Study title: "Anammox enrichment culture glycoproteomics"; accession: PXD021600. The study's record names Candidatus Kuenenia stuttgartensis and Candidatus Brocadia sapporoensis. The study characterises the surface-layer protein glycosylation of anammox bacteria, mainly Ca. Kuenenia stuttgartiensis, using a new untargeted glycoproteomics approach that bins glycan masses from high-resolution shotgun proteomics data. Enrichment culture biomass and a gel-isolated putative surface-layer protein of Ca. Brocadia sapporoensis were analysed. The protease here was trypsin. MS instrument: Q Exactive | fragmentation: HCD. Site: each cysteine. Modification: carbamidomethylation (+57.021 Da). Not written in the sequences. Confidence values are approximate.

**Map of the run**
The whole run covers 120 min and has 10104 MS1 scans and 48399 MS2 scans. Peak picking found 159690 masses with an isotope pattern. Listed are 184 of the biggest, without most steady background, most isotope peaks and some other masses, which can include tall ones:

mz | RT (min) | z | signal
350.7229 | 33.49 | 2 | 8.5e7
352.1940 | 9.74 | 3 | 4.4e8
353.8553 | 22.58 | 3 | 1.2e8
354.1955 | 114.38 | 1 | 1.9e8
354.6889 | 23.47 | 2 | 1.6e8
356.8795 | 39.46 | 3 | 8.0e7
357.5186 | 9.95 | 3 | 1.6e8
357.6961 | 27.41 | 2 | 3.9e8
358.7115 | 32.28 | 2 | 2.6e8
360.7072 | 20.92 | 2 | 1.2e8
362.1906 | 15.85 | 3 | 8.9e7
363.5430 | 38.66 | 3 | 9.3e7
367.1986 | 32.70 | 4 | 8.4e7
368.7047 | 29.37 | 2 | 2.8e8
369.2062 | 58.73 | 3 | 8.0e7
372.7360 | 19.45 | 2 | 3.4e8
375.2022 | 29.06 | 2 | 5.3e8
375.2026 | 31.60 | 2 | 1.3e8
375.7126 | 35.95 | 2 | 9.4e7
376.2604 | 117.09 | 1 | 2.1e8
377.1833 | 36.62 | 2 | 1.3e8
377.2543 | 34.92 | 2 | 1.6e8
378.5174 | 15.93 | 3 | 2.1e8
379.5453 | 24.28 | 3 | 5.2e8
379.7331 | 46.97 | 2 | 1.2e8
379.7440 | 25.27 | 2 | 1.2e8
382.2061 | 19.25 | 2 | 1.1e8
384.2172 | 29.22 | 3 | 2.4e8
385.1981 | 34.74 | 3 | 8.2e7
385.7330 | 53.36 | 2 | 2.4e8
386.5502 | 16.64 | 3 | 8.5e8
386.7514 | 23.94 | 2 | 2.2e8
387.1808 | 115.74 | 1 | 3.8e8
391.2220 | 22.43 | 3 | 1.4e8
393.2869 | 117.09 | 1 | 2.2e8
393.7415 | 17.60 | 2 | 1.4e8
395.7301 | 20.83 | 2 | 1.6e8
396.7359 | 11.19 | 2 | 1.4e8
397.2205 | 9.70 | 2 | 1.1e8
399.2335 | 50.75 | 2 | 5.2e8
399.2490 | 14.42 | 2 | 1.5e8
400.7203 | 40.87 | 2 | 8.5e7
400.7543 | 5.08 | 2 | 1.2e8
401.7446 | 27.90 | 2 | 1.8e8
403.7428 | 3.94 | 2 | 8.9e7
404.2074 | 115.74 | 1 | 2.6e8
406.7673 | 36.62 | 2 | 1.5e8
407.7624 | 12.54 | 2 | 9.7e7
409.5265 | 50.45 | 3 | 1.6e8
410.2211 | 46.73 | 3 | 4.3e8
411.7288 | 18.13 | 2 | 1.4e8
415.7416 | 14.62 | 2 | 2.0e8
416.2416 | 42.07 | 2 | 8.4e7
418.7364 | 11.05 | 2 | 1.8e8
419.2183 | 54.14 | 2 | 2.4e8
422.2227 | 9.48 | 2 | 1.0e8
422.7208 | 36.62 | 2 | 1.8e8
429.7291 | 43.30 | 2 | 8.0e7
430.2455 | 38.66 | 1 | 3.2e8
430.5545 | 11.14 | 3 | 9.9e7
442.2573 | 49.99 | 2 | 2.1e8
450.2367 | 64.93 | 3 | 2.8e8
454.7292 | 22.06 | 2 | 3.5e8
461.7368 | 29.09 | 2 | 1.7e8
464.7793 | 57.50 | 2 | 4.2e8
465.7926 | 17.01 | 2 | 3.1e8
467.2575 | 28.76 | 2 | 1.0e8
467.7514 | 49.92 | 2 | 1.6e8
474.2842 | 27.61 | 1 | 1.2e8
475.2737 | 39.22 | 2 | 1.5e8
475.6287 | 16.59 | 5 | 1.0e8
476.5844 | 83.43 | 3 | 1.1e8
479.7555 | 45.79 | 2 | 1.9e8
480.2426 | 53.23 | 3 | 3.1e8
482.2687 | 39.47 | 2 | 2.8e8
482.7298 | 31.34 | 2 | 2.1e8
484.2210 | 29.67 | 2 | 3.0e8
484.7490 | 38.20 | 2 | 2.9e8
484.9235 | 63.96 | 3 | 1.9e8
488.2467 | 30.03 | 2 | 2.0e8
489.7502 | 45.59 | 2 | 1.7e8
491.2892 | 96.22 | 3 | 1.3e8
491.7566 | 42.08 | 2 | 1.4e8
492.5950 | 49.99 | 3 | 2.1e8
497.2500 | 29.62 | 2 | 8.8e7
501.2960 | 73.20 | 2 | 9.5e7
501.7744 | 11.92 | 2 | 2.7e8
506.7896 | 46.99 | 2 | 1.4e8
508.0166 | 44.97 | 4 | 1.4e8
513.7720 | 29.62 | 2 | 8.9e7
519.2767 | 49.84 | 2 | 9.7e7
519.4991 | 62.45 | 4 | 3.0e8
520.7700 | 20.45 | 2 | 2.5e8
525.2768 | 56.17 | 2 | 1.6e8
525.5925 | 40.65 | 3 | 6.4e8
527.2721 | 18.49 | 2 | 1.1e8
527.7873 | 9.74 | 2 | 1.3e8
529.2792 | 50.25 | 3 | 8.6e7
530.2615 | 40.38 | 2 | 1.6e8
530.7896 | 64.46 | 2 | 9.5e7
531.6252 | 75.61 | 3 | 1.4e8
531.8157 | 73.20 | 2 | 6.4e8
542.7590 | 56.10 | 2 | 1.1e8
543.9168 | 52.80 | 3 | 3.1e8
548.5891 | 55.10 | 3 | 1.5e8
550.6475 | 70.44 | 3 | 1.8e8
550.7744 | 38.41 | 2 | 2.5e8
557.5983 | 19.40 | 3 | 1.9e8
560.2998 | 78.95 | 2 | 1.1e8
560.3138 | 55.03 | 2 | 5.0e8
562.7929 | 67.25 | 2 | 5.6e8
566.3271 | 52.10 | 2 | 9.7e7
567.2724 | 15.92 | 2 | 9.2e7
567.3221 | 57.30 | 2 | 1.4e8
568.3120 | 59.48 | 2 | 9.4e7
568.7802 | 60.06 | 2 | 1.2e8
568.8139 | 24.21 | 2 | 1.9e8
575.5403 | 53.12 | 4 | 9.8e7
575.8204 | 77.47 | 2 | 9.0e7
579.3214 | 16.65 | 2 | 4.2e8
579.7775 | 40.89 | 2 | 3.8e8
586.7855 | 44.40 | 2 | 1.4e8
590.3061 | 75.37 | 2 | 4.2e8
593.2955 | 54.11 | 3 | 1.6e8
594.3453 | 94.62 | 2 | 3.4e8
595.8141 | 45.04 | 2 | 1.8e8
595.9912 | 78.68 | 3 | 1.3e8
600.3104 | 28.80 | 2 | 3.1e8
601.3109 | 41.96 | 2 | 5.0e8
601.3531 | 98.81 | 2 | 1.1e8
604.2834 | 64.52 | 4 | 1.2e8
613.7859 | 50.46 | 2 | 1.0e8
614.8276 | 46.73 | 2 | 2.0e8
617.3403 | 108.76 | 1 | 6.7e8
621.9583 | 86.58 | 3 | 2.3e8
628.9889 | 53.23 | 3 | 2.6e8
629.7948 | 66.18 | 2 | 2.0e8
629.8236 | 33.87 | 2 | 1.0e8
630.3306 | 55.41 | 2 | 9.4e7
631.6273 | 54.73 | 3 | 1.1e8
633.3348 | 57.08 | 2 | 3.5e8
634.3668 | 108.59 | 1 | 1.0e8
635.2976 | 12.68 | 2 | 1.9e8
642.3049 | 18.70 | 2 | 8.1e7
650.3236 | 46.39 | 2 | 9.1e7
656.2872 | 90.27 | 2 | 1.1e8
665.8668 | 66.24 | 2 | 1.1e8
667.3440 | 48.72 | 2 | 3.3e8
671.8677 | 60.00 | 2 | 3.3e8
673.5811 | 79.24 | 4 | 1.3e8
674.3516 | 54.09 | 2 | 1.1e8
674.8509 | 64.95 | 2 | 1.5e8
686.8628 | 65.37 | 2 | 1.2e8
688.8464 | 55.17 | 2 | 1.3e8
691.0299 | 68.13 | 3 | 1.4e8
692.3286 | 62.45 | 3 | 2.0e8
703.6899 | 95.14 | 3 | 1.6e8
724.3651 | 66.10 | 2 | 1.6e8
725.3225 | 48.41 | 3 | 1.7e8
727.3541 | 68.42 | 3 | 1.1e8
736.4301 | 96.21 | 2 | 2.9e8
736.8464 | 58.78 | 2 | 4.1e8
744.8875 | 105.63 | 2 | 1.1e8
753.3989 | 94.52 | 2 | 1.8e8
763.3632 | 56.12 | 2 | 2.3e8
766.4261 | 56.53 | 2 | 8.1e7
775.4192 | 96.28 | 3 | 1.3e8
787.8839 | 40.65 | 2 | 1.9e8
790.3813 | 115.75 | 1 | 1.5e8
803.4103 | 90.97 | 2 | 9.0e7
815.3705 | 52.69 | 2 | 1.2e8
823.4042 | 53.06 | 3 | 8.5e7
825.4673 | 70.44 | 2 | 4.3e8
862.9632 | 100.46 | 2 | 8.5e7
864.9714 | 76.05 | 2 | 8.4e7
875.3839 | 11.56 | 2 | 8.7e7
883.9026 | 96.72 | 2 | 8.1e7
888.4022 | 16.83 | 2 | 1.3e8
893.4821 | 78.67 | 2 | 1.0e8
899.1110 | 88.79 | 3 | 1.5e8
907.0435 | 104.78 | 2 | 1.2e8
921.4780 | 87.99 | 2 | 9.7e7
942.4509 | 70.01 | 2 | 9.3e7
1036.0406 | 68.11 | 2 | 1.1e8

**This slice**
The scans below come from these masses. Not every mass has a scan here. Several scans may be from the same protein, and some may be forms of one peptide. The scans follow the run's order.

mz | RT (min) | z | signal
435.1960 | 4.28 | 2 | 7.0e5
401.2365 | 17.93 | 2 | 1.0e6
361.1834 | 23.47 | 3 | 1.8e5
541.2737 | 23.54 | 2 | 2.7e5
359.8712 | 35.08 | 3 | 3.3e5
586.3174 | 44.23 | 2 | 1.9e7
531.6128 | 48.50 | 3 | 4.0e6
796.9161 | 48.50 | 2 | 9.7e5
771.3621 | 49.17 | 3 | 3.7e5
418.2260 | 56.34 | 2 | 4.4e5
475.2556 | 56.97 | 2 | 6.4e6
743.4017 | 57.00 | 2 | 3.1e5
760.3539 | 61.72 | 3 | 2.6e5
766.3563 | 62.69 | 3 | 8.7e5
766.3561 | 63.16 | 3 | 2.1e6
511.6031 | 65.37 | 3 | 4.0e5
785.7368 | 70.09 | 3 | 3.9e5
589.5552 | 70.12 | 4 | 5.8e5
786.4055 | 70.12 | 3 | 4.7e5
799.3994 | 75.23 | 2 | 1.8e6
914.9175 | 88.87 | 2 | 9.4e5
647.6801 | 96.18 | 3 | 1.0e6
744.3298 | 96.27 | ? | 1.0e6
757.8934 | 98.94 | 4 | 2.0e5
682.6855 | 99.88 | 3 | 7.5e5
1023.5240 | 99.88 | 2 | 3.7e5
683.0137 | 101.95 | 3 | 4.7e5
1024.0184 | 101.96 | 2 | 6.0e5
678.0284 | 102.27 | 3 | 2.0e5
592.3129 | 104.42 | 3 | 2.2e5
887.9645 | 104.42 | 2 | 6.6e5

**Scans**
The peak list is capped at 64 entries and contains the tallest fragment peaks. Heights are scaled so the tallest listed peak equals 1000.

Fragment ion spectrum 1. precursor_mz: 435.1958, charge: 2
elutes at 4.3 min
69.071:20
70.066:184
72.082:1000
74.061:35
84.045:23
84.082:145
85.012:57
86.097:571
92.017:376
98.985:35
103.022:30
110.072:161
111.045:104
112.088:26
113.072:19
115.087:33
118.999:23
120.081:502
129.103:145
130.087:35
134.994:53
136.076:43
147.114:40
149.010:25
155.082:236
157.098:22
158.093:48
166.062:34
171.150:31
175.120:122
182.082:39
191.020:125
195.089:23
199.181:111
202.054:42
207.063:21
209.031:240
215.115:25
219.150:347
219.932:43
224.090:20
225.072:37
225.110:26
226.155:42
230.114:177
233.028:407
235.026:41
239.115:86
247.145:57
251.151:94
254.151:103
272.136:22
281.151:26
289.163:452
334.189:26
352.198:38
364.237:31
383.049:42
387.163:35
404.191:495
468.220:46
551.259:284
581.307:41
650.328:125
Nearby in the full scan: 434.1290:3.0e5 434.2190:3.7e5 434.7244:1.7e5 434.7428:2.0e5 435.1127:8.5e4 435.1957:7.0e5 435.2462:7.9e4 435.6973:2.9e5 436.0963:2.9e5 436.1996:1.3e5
Assignments: -
First choice: no peptide assigned

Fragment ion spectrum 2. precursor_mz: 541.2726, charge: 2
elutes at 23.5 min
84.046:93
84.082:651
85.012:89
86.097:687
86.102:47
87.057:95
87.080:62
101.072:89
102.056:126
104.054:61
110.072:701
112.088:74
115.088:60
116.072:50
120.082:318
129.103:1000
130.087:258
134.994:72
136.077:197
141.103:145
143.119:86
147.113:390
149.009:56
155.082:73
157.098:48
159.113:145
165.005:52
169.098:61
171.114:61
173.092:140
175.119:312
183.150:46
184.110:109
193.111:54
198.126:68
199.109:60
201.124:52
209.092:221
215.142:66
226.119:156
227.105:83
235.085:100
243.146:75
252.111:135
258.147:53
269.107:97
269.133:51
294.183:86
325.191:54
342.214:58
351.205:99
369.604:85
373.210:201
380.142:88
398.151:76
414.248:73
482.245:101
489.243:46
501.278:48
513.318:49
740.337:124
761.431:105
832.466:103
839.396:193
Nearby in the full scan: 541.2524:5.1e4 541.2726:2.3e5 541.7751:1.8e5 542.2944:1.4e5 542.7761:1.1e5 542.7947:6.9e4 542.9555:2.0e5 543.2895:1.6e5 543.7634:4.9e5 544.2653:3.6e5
Assignments: 147.113 [y1], 294.183 [y2], 351.205 [y3], 482.245 [y4], 740.337 [y6], 839.396 [y7], 243.146 [b2], 342.214 [b3], 129.103 [y1-H2O], 130.087 [y1-NH3], 226.119 [b2-NH3], 325.191 [b3-NH3], 87.057 [a1], 84.046 [Imm-E-H2O], 84.082 [Imm-K-NH3], 102.056 [Imm-E], 104.054 [Imm-M], 120.082 [Imm-F]
First choice: NKVEEMGFK
How sure: 99%
From: Putative lipopolysaccharide N-acetylglucosaminyltransferase (KsCSTR_35020, Q1Q6V4, Kuenenia stuttgartiensis)

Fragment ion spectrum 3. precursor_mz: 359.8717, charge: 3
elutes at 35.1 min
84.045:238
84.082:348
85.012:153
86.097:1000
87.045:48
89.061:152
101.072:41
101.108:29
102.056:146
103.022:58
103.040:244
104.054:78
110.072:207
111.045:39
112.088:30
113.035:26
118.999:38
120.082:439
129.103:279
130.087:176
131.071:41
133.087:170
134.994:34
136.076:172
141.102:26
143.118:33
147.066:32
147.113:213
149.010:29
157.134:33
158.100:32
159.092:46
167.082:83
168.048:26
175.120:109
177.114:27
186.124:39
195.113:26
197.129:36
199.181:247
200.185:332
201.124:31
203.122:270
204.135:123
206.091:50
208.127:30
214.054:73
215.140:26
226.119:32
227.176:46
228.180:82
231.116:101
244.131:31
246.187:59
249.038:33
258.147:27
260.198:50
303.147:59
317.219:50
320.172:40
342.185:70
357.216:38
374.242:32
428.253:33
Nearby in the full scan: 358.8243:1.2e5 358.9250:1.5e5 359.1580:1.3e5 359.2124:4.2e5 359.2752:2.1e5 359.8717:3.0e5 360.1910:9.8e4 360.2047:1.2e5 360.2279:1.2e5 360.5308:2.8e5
Assignments: 147.113 [y1], 204.135 [y2], 317.219 [y3], 244.131 [b2], 357.216 [b3], 129.103 [y1-H2O], 130.087 [y1-NH3], 186.124 [y2-H2O], 428.253 [y4-H2O], 226.119 [b2-H2O], 101.108 [a1], 84.045 [Imm-E-H2O], 84.082 [Imm-K-NH3], 86.097 [Imm-L/I], 101.072 [Imm-Q], 102.056 [Imm-E], 120.082 [Imm-F]
First choice: KDIQFEIGK
How sure: 98%
From: Hypothetical (Diheme) protein (KsCSTR_07910, Q1PZE8, Kuenenia stuttgartiensis)

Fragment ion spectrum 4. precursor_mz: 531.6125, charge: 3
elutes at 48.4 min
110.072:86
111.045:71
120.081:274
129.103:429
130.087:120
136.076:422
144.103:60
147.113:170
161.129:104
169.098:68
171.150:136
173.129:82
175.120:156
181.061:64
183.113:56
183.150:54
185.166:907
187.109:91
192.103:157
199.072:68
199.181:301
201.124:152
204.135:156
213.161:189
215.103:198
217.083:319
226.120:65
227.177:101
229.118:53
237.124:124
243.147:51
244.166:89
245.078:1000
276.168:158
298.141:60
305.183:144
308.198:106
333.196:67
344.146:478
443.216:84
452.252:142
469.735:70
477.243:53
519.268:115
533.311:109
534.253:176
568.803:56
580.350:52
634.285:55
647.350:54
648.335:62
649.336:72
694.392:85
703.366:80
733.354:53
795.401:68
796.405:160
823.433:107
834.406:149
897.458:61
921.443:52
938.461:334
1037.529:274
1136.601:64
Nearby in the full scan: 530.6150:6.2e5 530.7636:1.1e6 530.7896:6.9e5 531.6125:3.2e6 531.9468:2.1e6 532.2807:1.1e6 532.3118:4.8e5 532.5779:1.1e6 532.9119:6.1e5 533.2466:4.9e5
Assignments: 147.113 [y1], 204.135 [y2], 305.183 [y3], 452.252 [y4], 580.350 [y5], 694.392 [y6], 823.433 [y7], 938.461 [y8], 469.735 [y8++], 1037.529 [y9], 519.268 [y9++], 1136.601 [y10], 568.803 [y10++], 213.161 [b2], 129.103 [y1-H2O], 130.087 [y1-NH3], 187.109 [y2-NH3], 921.443 [y8-NH3], 185.166 [a2], 344.146 [int VDE], 443.216 [int VDEV], 120.081 [Imm-F]
First choice: IVDEVVDENKFTGK
How sure: 99%
From: GatB/YqeY domain-containing protein (kuste2370, Q1Q6C1, Kuenenia stuttgartiensis)

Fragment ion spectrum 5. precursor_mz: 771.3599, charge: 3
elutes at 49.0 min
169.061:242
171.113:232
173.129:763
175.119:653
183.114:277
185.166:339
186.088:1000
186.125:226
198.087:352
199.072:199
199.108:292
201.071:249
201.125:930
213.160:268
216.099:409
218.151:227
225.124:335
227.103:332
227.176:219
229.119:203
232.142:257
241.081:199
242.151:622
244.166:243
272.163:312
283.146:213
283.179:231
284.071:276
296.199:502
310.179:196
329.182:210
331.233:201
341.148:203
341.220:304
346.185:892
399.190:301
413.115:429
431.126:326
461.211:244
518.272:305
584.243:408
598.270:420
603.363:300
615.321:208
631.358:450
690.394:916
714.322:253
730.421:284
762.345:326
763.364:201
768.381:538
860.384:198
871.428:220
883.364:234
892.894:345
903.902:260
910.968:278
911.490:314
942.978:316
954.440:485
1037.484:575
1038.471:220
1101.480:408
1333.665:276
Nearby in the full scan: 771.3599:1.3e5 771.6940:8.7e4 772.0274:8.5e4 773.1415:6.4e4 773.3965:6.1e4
Assignments: 175.119 [y1], 232.142 [y2], 346.185 [y3], 461.211 [y4], 598.270 [y5], 768.381 [y7], 954.440 [y9], 1101.480 [y10], 201.125 [b2], 1037.484 [y10-CH4SO], 183.114 [b2-H2O], 296.199 [b3-H2O], 173.129 [a2], 329.182 [int SIQ], 341.148 [int PEN]
First choice: ISIQSPENQDVM[Oxidation]GEGLHDNGR
How sure: 90%
From: Hypothetical (Diheme) protein (KsCSTR_07910, Q1PZE8, Kuenenia stuttgartiensis)

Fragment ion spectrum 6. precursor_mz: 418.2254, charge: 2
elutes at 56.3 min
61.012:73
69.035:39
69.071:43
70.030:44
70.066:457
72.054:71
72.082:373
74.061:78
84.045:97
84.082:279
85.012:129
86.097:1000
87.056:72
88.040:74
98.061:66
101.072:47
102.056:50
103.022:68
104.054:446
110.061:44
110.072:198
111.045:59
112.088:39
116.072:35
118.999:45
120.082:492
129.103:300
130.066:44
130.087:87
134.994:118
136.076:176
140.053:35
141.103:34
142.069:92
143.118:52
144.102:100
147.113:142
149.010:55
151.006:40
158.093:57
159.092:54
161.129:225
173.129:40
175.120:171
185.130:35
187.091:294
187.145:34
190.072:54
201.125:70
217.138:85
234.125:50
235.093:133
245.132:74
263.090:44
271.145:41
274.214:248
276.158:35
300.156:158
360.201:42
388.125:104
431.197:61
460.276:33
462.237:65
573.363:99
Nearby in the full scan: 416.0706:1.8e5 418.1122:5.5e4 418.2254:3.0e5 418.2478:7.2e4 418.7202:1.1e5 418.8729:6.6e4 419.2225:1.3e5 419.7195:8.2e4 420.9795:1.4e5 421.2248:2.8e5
Assignments: -
First choice: not identified

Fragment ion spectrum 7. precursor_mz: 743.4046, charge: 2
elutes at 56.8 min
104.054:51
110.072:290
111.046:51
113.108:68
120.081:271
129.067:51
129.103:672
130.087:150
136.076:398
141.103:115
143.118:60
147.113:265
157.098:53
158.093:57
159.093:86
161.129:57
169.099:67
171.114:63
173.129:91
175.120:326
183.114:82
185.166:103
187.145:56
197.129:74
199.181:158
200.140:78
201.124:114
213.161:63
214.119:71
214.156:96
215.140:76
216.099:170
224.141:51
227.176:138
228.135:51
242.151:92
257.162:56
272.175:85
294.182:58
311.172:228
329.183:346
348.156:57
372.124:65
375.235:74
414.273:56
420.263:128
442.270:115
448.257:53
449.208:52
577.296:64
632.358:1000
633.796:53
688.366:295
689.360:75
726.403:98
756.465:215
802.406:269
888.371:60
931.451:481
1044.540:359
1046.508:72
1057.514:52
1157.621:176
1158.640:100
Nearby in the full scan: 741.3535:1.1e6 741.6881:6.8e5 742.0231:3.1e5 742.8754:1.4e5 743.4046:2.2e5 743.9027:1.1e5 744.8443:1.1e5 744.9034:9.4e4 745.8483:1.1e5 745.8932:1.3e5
Assignments: 175.120 [y1], 375.235 [y3], 688.366 [y6], 802.406 [y7], 931.451 [y8], 1044.540 [y9], 1157.621 [y10], 201.124 [b2], 329.183 [b3], 442.270 [b4], 158.093 [y1-NH3], 183.114 [b2-H2O], 311.172 [b3-H2O], 173.129 [a2], 414.273 [a4]
First choice: ISQLIENPSEISR
How sure: 99%
From: Putative lipopolysaccharide N-acetylglucosaminyltransferase (KsCSTR_35020, Q1Q6V4, Kuenenia stuttgartiensis)

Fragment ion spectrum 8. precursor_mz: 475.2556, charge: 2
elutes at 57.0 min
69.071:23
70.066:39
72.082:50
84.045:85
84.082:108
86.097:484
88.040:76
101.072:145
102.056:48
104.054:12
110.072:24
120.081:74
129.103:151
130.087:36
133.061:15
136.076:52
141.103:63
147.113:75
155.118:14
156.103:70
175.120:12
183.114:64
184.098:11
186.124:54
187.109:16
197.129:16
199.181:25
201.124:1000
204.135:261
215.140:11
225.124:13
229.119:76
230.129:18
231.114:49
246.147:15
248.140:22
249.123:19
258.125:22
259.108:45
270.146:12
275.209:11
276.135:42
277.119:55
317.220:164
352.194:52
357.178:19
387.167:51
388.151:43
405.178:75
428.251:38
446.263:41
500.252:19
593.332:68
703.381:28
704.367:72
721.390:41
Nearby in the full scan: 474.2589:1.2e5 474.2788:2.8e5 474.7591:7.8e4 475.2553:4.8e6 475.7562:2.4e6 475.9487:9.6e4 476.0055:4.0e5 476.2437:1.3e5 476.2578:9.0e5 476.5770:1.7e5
Compared with scan 3, the neutral mass is about 128.10 Da lighter. Shared peaks include that scan's y1, y2 and y3. Shifted by that mass: scan 3's b3 to 229.119 (b2 here).
Assignments: 147.113 [y1], 204.135 [y2], 317.220 [y3], 446.263 [y4], 593.332 [y5], 721.390 [y6], 229.119 [b2], 357.178 [b3], 129.103 [y1-H2O], 130.087 [y1-NH3], 186.124 [y2-H2O], 187.109 [y2-NH3], 428.251 [y4-H2O], 703.381 [y6-H2O], 704.367 [y6-NH3], 352.194 [y6-H2O++], 88.040 [a1], 201.124 [a2], 248.140 [int QF-CO], 249.123 [int FE-CO], 259.108 [int FE-H2O], 276.135 [int QF], 277.119 [int FE], 387.167 [int QFE-H2O], 405.178 [int QFE], 84.045 [Imm-E-H2O], 84.082 [Imm-K-NH3], 86.097 [Imm-L/I], 101.072 [Imm-Q], 102.056 [Imm-E], 120.081 [Imm-F]
First choice: DIQFEIGK
How sure: 99%
From: Hypothetical (Diheme) protein (KsCSTR_07910, Q1PZE8, Kuenenia stuttgartiensis)

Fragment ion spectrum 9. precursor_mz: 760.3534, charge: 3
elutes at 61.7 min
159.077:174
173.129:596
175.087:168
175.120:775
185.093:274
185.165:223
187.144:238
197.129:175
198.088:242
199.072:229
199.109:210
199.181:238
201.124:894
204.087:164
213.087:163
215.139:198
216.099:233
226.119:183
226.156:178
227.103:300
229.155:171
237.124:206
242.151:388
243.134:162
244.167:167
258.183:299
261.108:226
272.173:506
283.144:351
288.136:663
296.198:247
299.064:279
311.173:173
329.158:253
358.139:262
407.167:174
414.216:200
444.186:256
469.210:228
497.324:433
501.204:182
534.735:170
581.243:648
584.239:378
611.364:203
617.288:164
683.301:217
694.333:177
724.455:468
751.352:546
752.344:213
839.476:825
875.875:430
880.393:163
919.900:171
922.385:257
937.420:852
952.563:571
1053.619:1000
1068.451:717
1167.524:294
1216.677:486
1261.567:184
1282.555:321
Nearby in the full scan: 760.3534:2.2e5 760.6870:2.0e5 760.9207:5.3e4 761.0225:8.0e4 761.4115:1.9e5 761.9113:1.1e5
Relative to scan 5, this peptide measures about 33.02 Da lighter. Recurring here: scan 5's b2 and y1. Moved by the same mass: that scan's y10 to 1068.451.
Assignments: 175.120 [y1], 329.158 [y3], 444.186 [y4], 581.243 [y5], 694.333 [y6], 751.352 [y7], 880.393 [y8], 937.420 [y9], 469.210 [y9++], 1068.451 [y10], 534.735 [y10++], 1167.524 [y11], 1282.555 [y12], 875.875 [y16++], 201.124 [b2], 296.198 [b3-H2O], 173.129 [a2], 358.139 [int NQD], 683.301 [int PENQDV]
First choice: ISIQSPENQDVMGEGLHDN[Ammonia-loss]GR
How sure: 70%
From: Hypothetical (Diheme) protein (KsCSTR_07910, Q1PZE8, Kuenenia stuttgartiensis), if the peptide is right

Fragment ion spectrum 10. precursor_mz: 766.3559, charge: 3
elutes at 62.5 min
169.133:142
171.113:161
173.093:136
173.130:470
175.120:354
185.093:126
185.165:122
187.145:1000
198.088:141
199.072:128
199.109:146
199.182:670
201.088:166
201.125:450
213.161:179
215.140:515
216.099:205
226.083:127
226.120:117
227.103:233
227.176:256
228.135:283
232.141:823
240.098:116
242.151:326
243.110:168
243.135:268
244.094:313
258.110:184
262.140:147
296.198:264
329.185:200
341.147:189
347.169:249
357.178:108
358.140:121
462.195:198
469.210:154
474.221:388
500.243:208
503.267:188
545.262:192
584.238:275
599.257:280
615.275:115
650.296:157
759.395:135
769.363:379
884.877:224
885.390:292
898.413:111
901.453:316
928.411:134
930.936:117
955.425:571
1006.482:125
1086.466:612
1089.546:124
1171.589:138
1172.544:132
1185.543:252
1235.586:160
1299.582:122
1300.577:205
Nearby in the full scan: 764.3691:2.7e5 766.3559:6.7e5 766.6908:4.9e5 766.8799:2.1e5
Compared with scan 5, this peptide measures about 15.01 Da lighter. The peaks in common include that scan's b2, y1 and y2. Shifted by that mass: scan 5's y10 to 1086.466.
Assignments: 175.120 [y1], 232.141 [y2], 347.169 [y3], 462.195 [y4], 599.257 [y5], 769.363 [y7], 898.413 [y8], 955.425 [y9], 1086.466 [y10], 1185.543 [y11], 1300.577 [y12], 884.877 [y16++], 928.411 [y17++], 201.125 [b2], 469.210 [y9-H2O++], 296.198 [b3-H2O], 173.130 [a2], 226.083 [int GEG-H2O], 244.094 [int GEG], 329.185 [int SIQ], 341.147 [int PEN], 357.178 [int GEGL], 358.140 [int NQD], 584.238 [int PENQD]
First choice: ISIQSPENQDVMGEGLHDN[Deamidated]GR
How sure: 99%
From: Hypothetical (Diheme) protein (KsCSTR_07910, Q1PZE8, Kuenenia stuttgartiensis)

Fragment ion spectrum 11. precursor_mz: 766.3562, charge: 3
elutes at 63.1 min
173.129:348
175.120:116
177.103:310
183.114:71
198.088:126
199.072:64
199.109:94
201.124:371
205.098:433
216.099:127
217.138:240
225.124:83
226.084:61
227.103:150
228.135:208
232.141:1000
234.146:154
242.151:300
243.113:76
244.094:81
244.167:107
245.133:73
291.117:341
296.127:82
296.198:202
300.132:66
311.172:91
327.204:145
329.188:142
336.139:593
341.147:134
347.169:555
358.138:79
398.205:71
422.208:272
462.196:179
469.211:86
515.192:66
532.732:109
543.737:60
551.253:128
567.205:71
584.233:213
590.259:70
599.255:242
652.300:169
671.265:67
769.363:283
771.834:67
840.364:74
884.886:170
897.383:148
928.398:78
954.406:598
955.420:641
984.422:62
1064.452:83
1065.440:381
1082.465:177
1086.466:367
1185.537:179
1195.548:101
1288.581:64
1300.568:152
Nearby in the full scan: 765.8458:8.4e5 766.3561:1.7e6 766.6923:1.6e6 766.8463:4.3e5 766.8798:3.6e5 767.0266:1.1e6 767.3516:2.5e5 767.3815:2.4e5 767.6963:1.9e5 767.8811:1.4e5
Same precursor as scan 10. The peaks in common include scan 10's y5, y7, y9, y10, y11, y12, y16++ and y17++.
Assignments: 175.120 [y1], 232.141 [y2], 347.169 [y3], 462.196 [y4], 599.255 [y5], 300.132 [y5++], 769.363 [y7], 955.420 [y9], 1086.466 [y10], 543.737 [y10++], 1185.537 [y11], 1300.568 [y12], 771.834 [y14++], 884.886 [y16++], 928.398 [y17++], 201.124 [b2], 469.211 [y9-H2O++], 183.114 [b2-H2O], 296.198 [b3-H2O], 173.129 [a2], 198.088 [int QS-H2O], 199.109 [int PE-CO], 216.099 [int QS], 226.084 [int EN-H2O], 227.103 [int PE], 242.151 [int IQ], 244.094 [int EN], 341.147 [int PEN], 358.138 [int NQD], 584.233 [int PENQD]
First choice: ISIQSPENQDVMGEGLHDN[Deamidated]GR
How sure: 99%
From: Hypothetical (Diheme) protein (KsCSTR_07910, Q1PZE8, Kuenenia stuttgartiensis)

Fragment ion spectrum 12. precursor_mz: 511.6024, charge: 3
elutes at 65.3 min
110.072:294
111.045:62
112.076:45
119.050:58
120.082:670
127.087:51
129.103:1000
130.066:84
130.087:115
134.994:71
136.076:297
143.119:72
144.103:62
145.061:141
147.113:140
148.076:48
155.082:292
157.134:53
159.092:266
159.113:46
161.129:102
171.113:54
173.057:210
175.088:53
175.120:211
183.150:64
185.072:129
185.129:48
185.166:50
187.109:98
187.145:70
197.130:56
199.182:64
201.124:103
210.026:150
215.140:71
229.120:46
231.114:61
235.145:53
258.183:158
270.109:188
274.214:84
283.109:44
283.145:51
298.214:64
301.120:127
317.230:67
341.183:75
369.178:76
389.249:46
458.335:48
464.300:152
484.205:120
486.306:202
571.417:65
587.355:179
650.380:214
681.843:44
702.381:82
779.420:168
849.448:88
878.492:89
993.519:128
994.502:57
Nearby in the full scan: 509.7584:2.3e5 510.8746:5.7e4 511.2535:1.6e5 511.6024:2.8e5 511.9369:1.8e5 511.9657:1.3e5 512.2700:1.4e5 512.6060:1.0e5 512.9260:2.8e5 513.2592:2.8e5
Assignments: -
First choice: none found

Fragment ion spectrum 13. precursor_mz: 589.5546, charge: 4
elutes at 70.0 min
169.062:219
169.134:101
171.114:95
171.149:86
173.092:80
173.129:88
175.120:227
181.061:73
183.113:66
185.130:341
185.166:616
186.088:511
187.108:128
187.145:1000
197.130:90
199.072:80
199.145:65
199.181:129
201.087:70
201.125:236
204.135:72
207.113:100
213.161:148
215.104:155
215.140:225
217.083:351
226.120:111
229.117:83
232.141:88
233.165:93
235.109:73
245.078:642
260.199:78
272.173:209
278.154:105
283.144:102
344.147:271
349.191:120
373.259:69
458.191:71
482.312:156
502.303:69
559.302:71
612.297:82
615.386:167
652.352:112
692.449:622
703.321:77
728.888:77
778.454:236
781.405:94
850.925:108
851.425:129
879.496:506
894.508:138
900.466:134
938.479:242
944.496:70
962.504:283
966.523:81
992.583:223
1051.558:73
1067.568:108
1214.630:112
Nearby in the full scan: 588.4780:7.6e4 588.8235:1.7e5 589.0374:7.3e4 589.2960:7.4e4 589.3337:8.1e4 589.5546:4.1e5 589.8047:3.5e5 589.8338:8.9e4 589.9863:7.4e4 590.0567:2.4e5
Relative to scan 4, the neutral mass is about 762.37 Da heavier. Recurring here: that scan's b2. Moved by the same mass, divided by the ion's charge: that scan's y2 to 966.523 (y9 here), y3 to 1067.568 (y10 here), y4 to 1214.630 (y11 here), y8++ to 850.925 (y15++ here), y9++ to 900.466 (y16++ here).
Assignments: 278.154 [y2], 349.191 [y3], 652.352 [y6], 781.405 [y7], 966.523 [y9], 1067.568 [y10], 1214.630 [y11], 728.888 [y13++], 850.925 [y15++], 900.466 [y16++], 213.161 [b2], 185.166 [a2], 851.425 [y15++ M+1]
First choice: IVDEVVDENKFTGKEFGVAMK
How sure: 99%
From: GatB/YqeY domain-containing protein (kuste2370, Q1Q6C1, Kuenenia stuttgartiensis)

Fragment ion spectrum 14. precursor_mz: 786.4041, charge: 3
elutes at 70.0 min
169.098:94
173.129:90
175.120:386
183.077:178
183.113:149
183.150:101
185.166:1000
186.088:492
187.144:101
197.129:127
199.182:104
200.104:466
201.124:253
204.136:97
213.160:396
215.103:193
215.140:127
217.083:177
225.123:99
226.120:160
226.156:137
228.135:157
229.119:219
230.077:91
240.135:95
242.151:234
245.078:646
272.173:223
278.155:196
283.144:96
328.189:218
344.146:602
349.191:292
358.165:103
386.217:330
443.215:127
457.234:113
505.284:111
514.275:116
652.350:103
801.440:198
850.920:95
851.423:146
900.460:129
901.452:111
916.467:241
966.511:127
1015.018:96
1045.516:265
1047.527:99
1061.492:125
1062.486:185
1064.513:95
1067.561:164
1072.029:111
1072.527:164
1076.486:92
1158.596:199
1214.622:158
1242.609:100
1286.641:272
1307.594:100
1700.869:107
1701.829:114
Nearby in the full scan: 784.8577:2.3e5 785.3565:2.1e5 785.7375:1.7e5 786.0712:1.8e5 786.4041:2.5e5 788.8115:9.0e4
Assignments: 278.155 [y2], 349.191 [y3], 505.284 [y5], 652.350 [y6], 966.511 [y9], 1067.561 [y10], 1214.622 [y11], 850.920 [y15++], 900.460 [y16++], 1072.029 [y19++], 213.160 [b2], 328.189 [b3], 457.234 [b4], 185.166 [a2], 228.135 [int GVA], 344.146 [int VDE], 443.215 [int VDEV], 851.423 [y15++ M+1], 1072.527 [y19++ M+1]
First choice: IVDEVVDENKFTGKEFGVAMK via the M+2 peak
How sure: 80%
Alternative assignments: IVDEVVDEN[Deamidated]KFTGKEFGVAMK via the M+1 peak, 20%
A deamidated peptide is hard to tell from a heavier isotope of the unmodified one.
From: GatB/YqeY domain-containing protein (kuste2370, Q1Q6C1, Kuenenia stuttgartiensis)

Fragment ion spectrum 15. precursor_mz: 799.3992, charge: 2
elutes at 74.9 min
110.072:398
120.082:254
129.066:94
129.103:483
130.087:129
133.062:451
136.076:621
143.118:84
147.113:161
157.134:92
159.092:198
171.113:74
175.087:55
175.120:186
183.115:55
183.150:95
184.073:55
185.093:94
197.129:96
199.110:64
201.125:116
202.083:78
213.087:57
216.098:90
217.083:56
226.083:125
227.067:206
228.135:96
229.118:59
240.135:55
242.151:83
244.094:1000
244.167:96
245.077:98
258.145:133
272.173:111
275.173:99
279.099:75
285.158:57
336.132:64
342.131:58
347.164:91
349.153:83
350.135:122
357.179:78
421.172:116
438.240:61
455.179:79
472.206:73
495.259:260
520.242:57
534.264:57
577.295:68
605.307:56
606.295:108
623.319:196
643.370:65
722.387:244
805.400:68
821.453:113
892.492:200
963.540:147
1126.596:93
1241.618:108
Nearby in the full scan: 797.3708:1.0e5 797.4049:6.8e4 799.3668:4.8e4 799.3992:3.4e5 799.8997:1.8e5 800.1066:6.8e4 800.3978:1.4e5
Assignments: 147.113 [y1], 275.173 [y2], 438.240 [y3], 495.259 [y4], 623.319 [y5], 722.387 [y6], 821.453 [y7], 892.492 [y8], 963.540 [y9], 1126.596 [y10], 1241.618 [y11], 244.094 [b2], 357.179 [b3], 472.206 [b4], 129.103 [y1-H2O], 130.087 [y1-NH3], 258.145 [y2-NH3], 606.295 [y5-NH3], 226.083 [b2-H2O], 227.067 [b2-NH3], 455.179 [b4-NH3], 216.098 [a2], 143.118 [int AV-CO], 171.113 [int AV], 201.125 [int ID-CO], 228.135 [int VQ], 229.118 [int ID], 242.151 [int QI], 279.099 [int DY], 285.158 [int VQG], 349.153 [int QGY], 350.135 [int DYA], 421.172 [int DYAA], 520.242 [int QIDY], 136.076 [Imm-Y]
First choice: DQIDYAAVVQGYQK
How sure: 99%
From: GatB/YqeY domain-containing protein (kuste2370, Q1Q6C1, Kuenenia stuttgartiensis)

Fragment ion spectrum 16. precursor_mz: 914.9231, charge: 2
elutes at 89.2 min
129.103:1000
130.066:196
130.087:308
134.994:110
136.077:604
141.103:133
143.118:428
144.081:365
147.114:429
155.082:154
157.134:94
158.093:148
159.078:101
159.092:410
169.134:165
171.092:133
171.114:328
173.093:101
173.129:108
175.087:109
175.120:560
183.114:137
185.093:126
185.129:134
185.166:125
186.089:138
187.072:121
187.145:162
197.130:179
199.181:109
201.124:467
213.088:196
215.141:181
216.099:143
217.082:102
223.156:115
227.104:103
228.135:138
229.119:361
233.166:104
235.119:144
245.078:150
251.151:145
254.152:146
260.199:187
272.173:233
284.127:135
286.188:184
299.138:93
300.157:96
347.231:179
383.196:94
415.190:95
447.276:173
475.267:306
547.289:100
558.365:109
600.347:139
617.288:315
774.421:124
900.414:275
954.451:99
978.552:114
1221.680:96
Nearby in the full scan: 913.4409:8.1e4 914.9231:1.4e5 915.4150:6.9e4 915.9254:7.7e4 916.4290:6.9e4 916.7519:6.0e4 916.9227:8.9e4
Assignments: -
First choice: no peptide assigned

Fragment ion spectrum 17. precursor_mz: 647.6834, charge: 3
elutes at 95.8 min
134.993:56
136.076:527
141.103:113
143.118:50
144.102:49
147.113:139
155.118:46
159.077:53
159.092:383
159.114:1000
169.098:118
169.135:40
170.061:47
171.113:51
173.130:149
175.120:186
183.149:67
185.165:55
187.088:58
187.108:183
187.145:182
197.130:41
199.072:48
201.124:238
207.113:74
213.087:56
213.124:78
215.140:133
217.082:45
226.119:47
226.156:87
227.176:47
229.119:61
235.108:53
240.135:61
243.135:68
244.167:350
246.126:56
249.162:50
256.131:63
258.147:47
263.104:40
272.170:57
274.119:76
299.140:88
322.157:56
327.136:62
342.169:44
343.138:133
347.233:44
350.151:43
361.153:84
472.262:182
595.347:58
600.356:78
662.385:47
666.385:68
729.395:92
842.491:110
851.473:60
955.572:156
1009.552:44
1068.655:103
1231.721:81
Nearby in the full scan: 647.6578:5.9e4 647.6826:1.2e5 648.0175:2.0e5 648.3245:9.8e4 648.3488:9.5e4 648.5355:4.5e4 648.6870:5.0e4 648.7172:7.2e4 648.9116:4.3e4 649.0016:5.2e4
Assignments: 147.113 [y1], 244.167 [y2], 472.262 [y4], 600.356 [y5], 729.395 [y6], 842.491 [y7], 955.572 [y8], 1068.655 [y9], 1231.721 [y10], 187.108 [b2], 226.156 [y2-H2O], 169.098 [b2-H2O], 256.131 [b3-H2O], 159.114 [a2], 215.140 [int LE-CO], 227.176 [int IL], 240.135 [int EK-H2O], 243.135 [int LE], 246.126 [int SW-CO], 258.147 [int EK], 274.119 [int SW], 299.140 [int YY-CO], 322.157 [int WY-CO], 327.136 [int YY], 350.151 [int WY], 361.153 [int SSW], 136.076 [Imm-Y], 159.092 [Imm-W]
First choice: SVSSWYYILLEKPMPK
How sure: 99%
From: Hypothetical (Diheme) protein (KsCSTR_07910, Q1PZE8, Kuenenia stuttgartiensis)

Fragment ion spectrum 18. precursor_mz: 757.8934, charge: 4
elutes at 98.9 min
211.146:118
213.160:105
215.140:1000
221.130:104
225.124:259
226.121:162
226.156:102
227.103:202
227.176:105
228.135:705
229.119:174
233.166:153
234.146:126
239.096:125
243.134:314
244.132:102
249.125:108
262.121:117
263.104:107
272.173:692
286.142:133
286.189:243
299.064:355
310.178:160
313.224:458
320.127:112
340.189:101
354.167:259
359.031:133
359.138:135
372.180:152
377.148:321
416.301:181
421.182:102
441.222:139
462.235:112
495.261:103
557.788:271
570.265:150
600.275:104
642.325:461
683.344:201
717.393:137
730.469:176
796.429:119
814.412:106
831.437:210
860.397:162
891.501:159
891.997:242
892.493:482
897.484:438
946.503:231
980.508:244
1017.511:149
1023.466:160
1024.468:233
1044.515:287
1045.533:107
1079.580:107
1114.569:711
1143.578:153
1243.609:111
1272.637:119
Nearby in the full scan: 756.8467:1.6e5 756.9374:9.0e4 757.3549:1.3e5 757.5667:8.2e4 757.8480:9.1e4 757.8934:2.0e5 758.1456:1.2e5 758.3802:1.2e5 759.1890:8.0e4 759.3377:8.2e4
Assignments: 416.301 [y3], 717.393 [y6], 831.437 [y7], 1017.511 [y8], 1114.569 [y9], 557.788 [y9++], 1243.609 [y10], 228.135 [b3], 286.189 [y2-NH3], 814.412 [y7-NH3], 340.189 [int IPE]
First choice: IGGIPELVKDNETGLTFEPWNADDLKR via the M+1 peak
How sure: 70%
Alternative assignments: IGGIPELVKDN[Deamidated]ETGLTFEPWNADDLKR, 20%
A deamidated peptide is hard to tell from a heavier isotope of the unmodified one.
From: Putative lipopolysaccharide N-acetylglucosaminyltransferase (KsCSTR_35020, Q1Q6V4, Kuenenia stuttgartiensis)

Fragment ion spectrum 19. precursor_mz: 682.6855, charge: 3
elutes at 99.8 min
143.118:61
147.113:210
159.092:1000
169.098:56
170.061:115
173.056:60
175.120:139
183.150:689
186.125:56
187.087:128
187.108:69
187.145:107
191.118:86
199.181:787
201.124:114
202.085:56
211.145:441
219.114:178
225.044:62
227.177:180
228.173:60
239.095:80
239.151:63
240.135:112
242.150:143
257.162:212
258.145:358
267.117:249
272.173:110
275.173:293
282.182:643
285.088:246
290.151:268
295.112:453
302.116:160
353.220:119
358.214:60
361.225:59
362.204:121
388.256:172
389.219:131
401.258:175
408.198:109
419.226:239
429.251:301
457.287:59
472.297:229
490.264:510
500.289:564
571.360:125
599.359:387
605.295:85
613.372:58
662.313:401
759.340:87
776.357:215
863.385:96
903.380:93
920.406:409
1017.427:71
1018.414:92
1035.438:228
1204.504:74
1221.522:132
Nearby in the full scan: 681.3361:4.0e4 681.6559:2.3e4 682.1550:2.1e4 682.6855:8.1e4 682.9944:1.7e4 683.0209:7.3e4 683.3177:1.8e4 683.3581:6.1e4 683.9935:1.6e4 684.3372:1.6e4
Assignments: 147.113 [y1], 275.173 [y2], 362.204 [y3], 419.226 [y4], 490.264 [y5], 605.295 [y6], 662.313 [y7], 776.357 [y8], 863.385 [y9], 920.406 [y10], 1035.438 [y11], 1221.522 [y12], 227.177 [b2], 257.162 [y2-H2O], 258.145 [y2-NH3], 903.380 [y10-NH3], 1017.427 [y11-H2O], 1018.414 [y11-NH3], 199.181 [a2], 173.056 [int DG], 183.150 [int IP-CO], 191.118 [int AF-CO], 202.085 [int SN], 211.145 [int IP], 219.114 [int AF], 282.182 [int PIA], 290.151 [int AFA], 302.116 [int WD], 389.219 [int AFAV], 429.251 [int PIAF], 500.289 [int PIAFA], 599.359 [int PIAFAV], 159.092 [Imm-W]
First choice: LIPIAFAVWDGSNGDAGSQK
How sure: 99%
From: Hypothetical (Diheme) protein (KsCSTR_07910, Q1PZE8, Kuenenia stuttgartiensis)

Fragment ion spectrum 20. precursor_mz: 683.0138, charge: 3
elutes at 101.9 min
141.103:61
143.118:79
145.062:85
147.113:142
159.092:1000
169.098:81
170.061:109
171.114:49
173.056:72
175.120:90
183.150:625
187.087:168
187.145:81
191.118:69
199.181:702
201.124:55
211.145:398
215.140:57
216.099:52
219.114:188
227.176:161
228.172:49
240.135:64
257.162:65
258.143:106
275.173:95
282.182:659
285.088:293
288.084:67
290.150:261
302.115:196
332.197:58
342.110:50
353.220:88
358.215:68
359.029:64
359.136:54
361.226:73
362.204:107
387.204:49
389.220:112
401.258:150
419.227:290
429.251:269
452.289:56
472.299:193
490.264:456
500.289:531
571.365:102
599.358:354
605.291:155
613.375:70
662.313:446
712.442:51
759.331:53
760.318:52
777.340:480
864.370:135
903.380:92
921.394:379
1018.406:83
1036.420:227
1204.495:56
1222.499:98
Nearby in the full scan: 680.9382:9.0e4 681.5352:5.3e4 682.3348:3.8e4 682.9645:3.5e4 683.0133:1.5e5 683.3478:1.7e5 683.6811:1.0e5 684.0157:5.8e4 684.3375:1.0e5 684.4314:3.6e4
Against scan 19, this peptide measures about 0.98 Da heavier. Recurring here: scan 19's b2, y1, y2, y3, y4, y5, y6 and y7. Shifted by that mass: that scan's y8 to 777.340, y9 to 864.370, y10 to 921.394, y11 to 1036.420, y12 to 1222.499.
Assignments: 147.113 [y1], 275.173 [y2], 362.204 [y3], 419.227 [y4], 490.264 [y5], 605.291 [y6], 662.313 [y7], 777.340 [y8], 864.370 [y9], 921.394 [y10], 1036.420 [y11], 1222.499 [y12], 227.176 [b2], 257.162 [y2-H2O], 258.143 [y2-NH3], 759.331 [y8-H2O], 760.318 [y8-NH3], 903.380 [y10-H2O], 1018.406 [y11-H2O], 1204.495 [y12-H2O], 199.181 [a2], 143.118 [int AV-CO], 145.062 [int GS], 171.114 [int AV], 173.056 [int DG], 183.150 [int IP-CO], 191.118 [int AF-CO], 211.145 [int IP], 216.099 [int SQ], 219.114 [int AF], 282.182 [int PIA], 288.084 [int N[Deamidated]GD], 290.150 [int AFA], 302.115 [int WD], 332.197 [int IAF], 359.136 [int WDG], 389.220 [int AFAV], 429.251 [int PIAF], 500.289 [int PIAFA], 599.358 [int PIAFAV], 159.092 [Imm-W]
First choice: LIPIAFAVWDGSN[Deamidated]GDAGSQK
How sure: 99%
From: Hypothetical (Diheme) protein (KsCSTR_07910, Q1PZE8, Kuenenia stuttgartiensis)

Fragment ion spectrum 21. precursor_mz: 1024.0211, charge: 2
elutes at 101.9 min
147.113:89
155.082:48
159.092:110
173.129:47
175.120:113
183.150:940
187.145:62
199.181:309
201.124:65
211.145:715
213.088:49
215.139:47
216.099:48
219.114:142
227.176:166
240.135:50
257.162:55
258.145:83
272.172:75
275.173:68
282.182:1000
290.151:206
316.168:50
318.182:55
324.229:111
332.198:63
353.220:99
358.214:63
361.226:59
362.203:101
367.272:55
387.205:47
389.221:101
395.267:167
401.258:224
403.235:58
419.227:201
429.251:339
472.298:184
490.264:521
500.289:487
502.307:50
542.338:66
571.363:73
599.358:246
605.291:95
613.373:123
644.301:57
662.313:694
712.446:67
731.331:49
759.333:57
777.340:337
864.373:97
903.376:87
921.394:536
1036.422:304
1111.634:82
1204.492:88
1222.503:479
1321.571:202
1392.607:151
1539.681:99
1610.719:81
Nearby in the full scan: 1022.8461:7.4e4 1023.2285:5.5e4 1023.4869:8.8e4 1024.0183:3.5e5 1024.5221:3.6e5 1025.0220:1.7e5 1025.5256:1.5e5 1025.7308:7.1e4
Same neutral mass as scan 20, at another charge and at about the same time. The peaks in common include that scan's y5, y6, y7, y8, y9, y10, y11 and y12.
Assignments: 147.113 [y1], 275.173 [y2], 362.203 [y3], 419.227 [y4], 490.264 [y5], 605.291 [y6], 662.313 [y7], 777.340 [y8], 864.373 [y9], 921.394 [y10], 1036.422 [y11], 1222.503 [y12], 1321.571 [y13], 1392.607 [y14], 1539.681 [y15], 1610.719 [y16], 227.176 [b2], 324.229 [b3], 257.162 [y2-H2O], 258.145 [y2-NH3], 644.301 [y7-H2O], 759.333 [y8-H2O], 903.376 [y10-H2O], 1204.492 [y12-H2O], 199.181 [a2], 183.150 [int IP-CO], 211.145 [int IP], 216.099 [int SQ], 219.114 [int AF], 282.182 [int PIA], 290.151 [int AFA], 318.182 [int FAV], 332.198 [int IAF], 389.221 [int AFAV], 395.267 [int IPIA], 403.235 [int IAFA], 429.251 [int PIAF], 500.289 [int PIAFA], 599.358 [int PIAFAV], 159.092 [Imm-W]
First choice: LIPIAFAVWDGSN[Deamidated]GDAGSQK
How sure: 99%
From: Hypothetical (Diheme) protein (KsCSTR_07910, Q1PZE8, Kuenenia stuttgartiensis)

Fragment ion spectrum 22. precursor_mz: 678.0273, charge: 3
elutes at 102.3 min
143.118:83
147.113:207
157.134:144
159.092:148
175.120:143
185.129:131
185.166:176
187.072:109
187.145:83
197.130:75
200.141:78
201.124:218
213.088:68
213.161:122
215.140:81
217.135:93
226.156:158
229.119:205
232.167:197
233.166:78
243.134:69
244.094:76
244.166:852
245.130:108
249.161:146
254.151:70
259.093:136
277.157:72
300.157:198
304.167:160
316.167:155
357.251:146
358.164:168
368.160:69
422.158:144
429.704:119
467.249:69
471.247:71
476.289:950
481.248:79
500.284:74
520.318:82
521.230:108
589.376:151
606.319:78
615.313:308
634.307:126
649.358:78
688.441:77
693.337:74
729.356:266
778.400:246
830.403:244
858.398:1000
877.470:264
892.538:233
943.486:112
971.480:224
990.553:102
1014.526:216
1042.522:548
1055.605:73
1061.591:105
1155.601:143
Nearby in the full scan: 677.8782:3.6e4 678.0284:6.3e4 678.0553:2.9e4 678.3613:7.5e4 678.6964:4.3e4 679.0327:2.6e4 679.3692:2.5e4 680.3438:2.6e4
Assignments: 147.113 [y1], 244.166 [y2], 357.251 [y3], 520.318 [y4], 649.358 [y5], 778.400 [y6], 877.470 [y7], 990.553 [y8], 1061.591 [y9], 500.284 [b4], 615.313 [b5], 729.356 [b6], 858.398 [b7], 429.704 [b7++], 971.480 [b8], 1042.522 [b9], 1155.601 [b10], 943.486 [b16++], 226.156 [y2-H2O], 830.403 [a7], 1014.526 [a9], 157.134 [int LA-CO], 185.129 [int LA], 185.166 [int IV-CO], 201.124 [int ID-CO], 213.161 [int IV], 215.140 [int EI-CO], 229.119 [int ID], 243.134 [int EI], 244.094 [int NE], 249.161 [int YL-CO], 259.093 [int EE], 277.157 [int YL], 358.164 [int EID], 422.158 [int EEY], 471.247 [int IVEE], 521.230 [int VEEY]
First choice: TREIDNELAIVEEYLPK
How sure: 99%
From: GatB/YqeY domain-containing protein (kuste2370, Q1Q6C1, Kuenenia stuttgartiensis)

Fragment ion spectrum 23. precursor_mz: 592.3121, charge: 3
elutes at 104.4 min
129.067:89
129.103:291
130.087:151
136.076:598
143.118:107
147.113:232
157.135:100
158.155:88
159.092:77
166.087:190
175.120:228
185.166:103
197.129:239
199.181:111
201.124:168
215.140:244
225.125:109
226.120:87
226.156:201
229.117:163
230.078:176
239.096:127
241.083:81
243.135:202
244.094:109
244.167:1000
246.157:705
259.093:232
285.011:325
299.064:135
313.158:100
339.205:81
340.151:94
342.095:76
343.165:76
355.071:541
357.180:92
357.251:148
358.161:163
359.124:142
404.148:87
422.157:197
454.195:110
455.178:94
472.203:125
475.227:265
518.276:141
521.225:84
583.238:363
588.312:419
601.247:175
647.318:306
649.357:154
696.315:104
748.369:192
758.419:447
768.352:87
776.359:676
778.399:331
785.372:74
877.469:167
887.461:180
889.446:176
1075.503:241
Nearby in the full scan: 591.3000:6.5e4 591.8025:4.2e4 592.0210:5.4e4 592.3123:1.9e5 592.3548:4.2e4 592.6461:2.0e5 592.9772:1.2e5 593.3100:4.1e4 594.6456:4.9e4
Compared with scan 22, the neutral mass is about 257.15 Da lighter. The peaks in common include that scan's y1, y2, y3, y5, y6 and y7. Moved by the same mass: scan 22's b4 to 243.135 (b2 here), b5 to 358.161 (b3 here), b6 to 472.203 (b4 here), b7 to 601.247 (b5 here), b9 to 785.372 (b7 here).
Assignments: 147.113 [y1], 244.167 [y2], 357.251 [y3], 649.357 [y5], 778.399 [y6], 877.469 [y7], 243.135 [b2], 358.161 [b3], 472.203 [b4], 601.247 [b5], 785.372 [b7], 129.103 [y1-H2O], 130.087 [y1-NH3], 226.156 [y2-H2O], 225.125 [b2-H2O], 340.151 [b3-H2O], 454.195 [b4-H2O], 455.178 [b4-NH3], 583.238 [b5-H2O], 696.315 [b6-H2O], 768.352 [b7-NH3], 215.140 [a2], 343.165 [int IDN], 357.180 [int NEL], 404.148 [int EEY-H2O], 422.157 [int EEY], 521.225 [int VEEY], 136.076 [Imm-Y]
First choice: EIDNELAIVEEYLPK
How sure: 99%
From: GatB/YqeY domain-containing protein (kuste2370, Q1Q6C1, Kuenenia stuttgartiensis)

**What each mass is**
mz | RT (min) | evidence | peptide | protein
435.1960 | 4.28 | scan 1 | no label | -
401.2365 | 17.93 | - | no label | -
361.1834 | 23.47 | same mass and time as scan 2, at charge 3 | NKVEEMGFK | Putative lipopolysaccharide N-acetylglucosaminyltransferase (Q1Q6V4)
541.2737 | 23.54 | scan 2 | NKVEEMGFK | Putative lipopolysaccharide N-acetylglucosaminyltransferase (Q1Q6V4)
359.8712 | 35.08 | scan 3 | KDIQFEIGK | Hypothetical (Diheme) protein (Q1PZE8)
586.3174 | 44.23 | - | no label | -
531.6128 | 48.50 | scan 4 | IVDEVVDENKFTGK | GatB/YqeY domain-containing protein (Q1Q6C1)
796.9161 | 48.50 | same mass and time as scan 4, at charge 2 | IVDEVVDENKFTGK | GatB/YqeY domain-containing protein (Q1Q6C1)
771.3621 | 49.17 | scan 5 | ISIQSPENQDVM[Oxidation]GEGLHDNGR | Hypothetical (Diheme) protein (Q1PZE8)
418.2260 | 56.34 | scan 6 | no label | -
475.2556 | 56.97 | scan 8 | DIQFEIGK | Hypothetical (Diheme) protein (Q1PZE8)
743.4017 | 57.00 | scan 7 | ISQLIENPSEISR | Putative lipopolysaccharide N-acetylglucosaminyltransferase (Q1Q6V4)
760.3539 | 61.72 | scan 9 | ISIQSPENQDVMGEGLHDN[Ammonia-loss]GR (uncertain) | Hypothetical (Diheme) protein (Q1PZE8), if the peptide is right
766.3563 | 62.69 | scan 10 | ISIQSPENQDVMGEGLHDN[Deamidated]GR | Hypothetical (Diheme) protein (Q1PZE8)
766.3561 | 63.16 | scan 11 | ISIQSPENQDVMGEGLHDN[Deamidated]GR | Hypothetical (Diheme) protein (Q1PZE8)
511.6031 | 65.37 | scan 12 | no label | -
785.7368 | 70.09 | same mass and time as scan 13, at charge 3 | IVDEVVDENKFTGKEFGVAMK | GatB/YqeY domain-containing protein (Q1Q6C1)
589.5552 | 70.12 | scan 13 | IVDEVVDENKFTGKEFGVAMK | GatB/YqeY domain-containing protein (Q1Q6C1)
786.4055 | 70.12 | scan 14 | IVDEVVDENKFTGKEFGVAMK via the M+2 peak (uncertain) | GatB/YqeY domain-containing protein (Q1Q6C1)
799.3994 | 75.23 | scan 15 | DQIDYAAVVQGYQK | GatB/YqeY domain-containing protein (Q1Q6C1)
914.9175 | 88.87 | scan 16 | no label | -
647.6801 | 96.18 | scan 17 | SVSSWYYILLEKPMPK | Hypothetical (Diheme) protein (Q1PZE8)
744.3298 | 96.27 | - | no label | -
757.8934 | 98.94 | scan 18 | IGGIPELVKDNETGLTFEPWNADDLKR via the M+1 peak (uncertain) | Putative lipopolysaccharide N-acetylglucosaminyltransferase (Q1Q6V4)
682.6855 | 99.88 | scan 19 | LIPIAFAVWDGSNGDAGSQK | Hypothetical (Diheme) protein (Q1PZE8)
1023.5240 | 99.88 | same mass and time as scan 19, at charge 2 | LIPIAFAVWDGSNGDAGSQK | Hypothetical (Diheme) protein (Q1PZE8)
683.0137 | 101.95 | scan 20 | LIPIAFAVWDGSN[Deamidated]GDAGSQK | Hypothetical (Diheme) protein (Q1PZE8)
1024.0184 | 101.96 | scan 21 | LIPIAFAVWDGSN[Deamidated]GDAGSQK | Hypothetical (Diheme) protein (Q1PZE8)
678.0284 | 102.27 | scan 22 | TREIDNELAIVEEYLPK | GatB/YqeY domain-containing protein (Q1Q6C1)
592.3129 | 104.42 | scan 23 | EIDNELAIVEEYLPK | GatB/YqeY domain-containing protein (Q1Q6C1)
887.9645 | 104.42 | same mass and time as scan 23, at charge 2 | EIDNELAIVEEYLPK | GatB/YqeY domain-containing protein (Q1Q6C1)

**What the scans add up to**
- Scans 2, 7 and 18: 3 peptides of Putative lipopolysaccharide N-acetylglucosaminyltransferase (KsCSTR_35020, Q1Q6V4, Kuenenia stuttgartiensis). These scans cover residues 199-207, 333-359 and 361-373 of its 404 residues.
- Scans 3, 5, 8, 10, 11, 17, 19, 20 and 21: 5 peptides of Hypothetical (Diheme) protein (KsCSTR_07910, Q1PZE8, Kuenenia stuttgartiensis). These scans cover residues 419-439 and 455-499 of its 535 residues. Scan 9 may belong here too.
- Scans 4, 13, 14, 15, 22 and 23: 5 peptides of GatB/YqeY domain-containing protein (kuste2370, Q1Q6C1, Kuenenia stuttgartiensis). These scans cover residues 44-57, 75-91 and 101-121 of its 146 residues.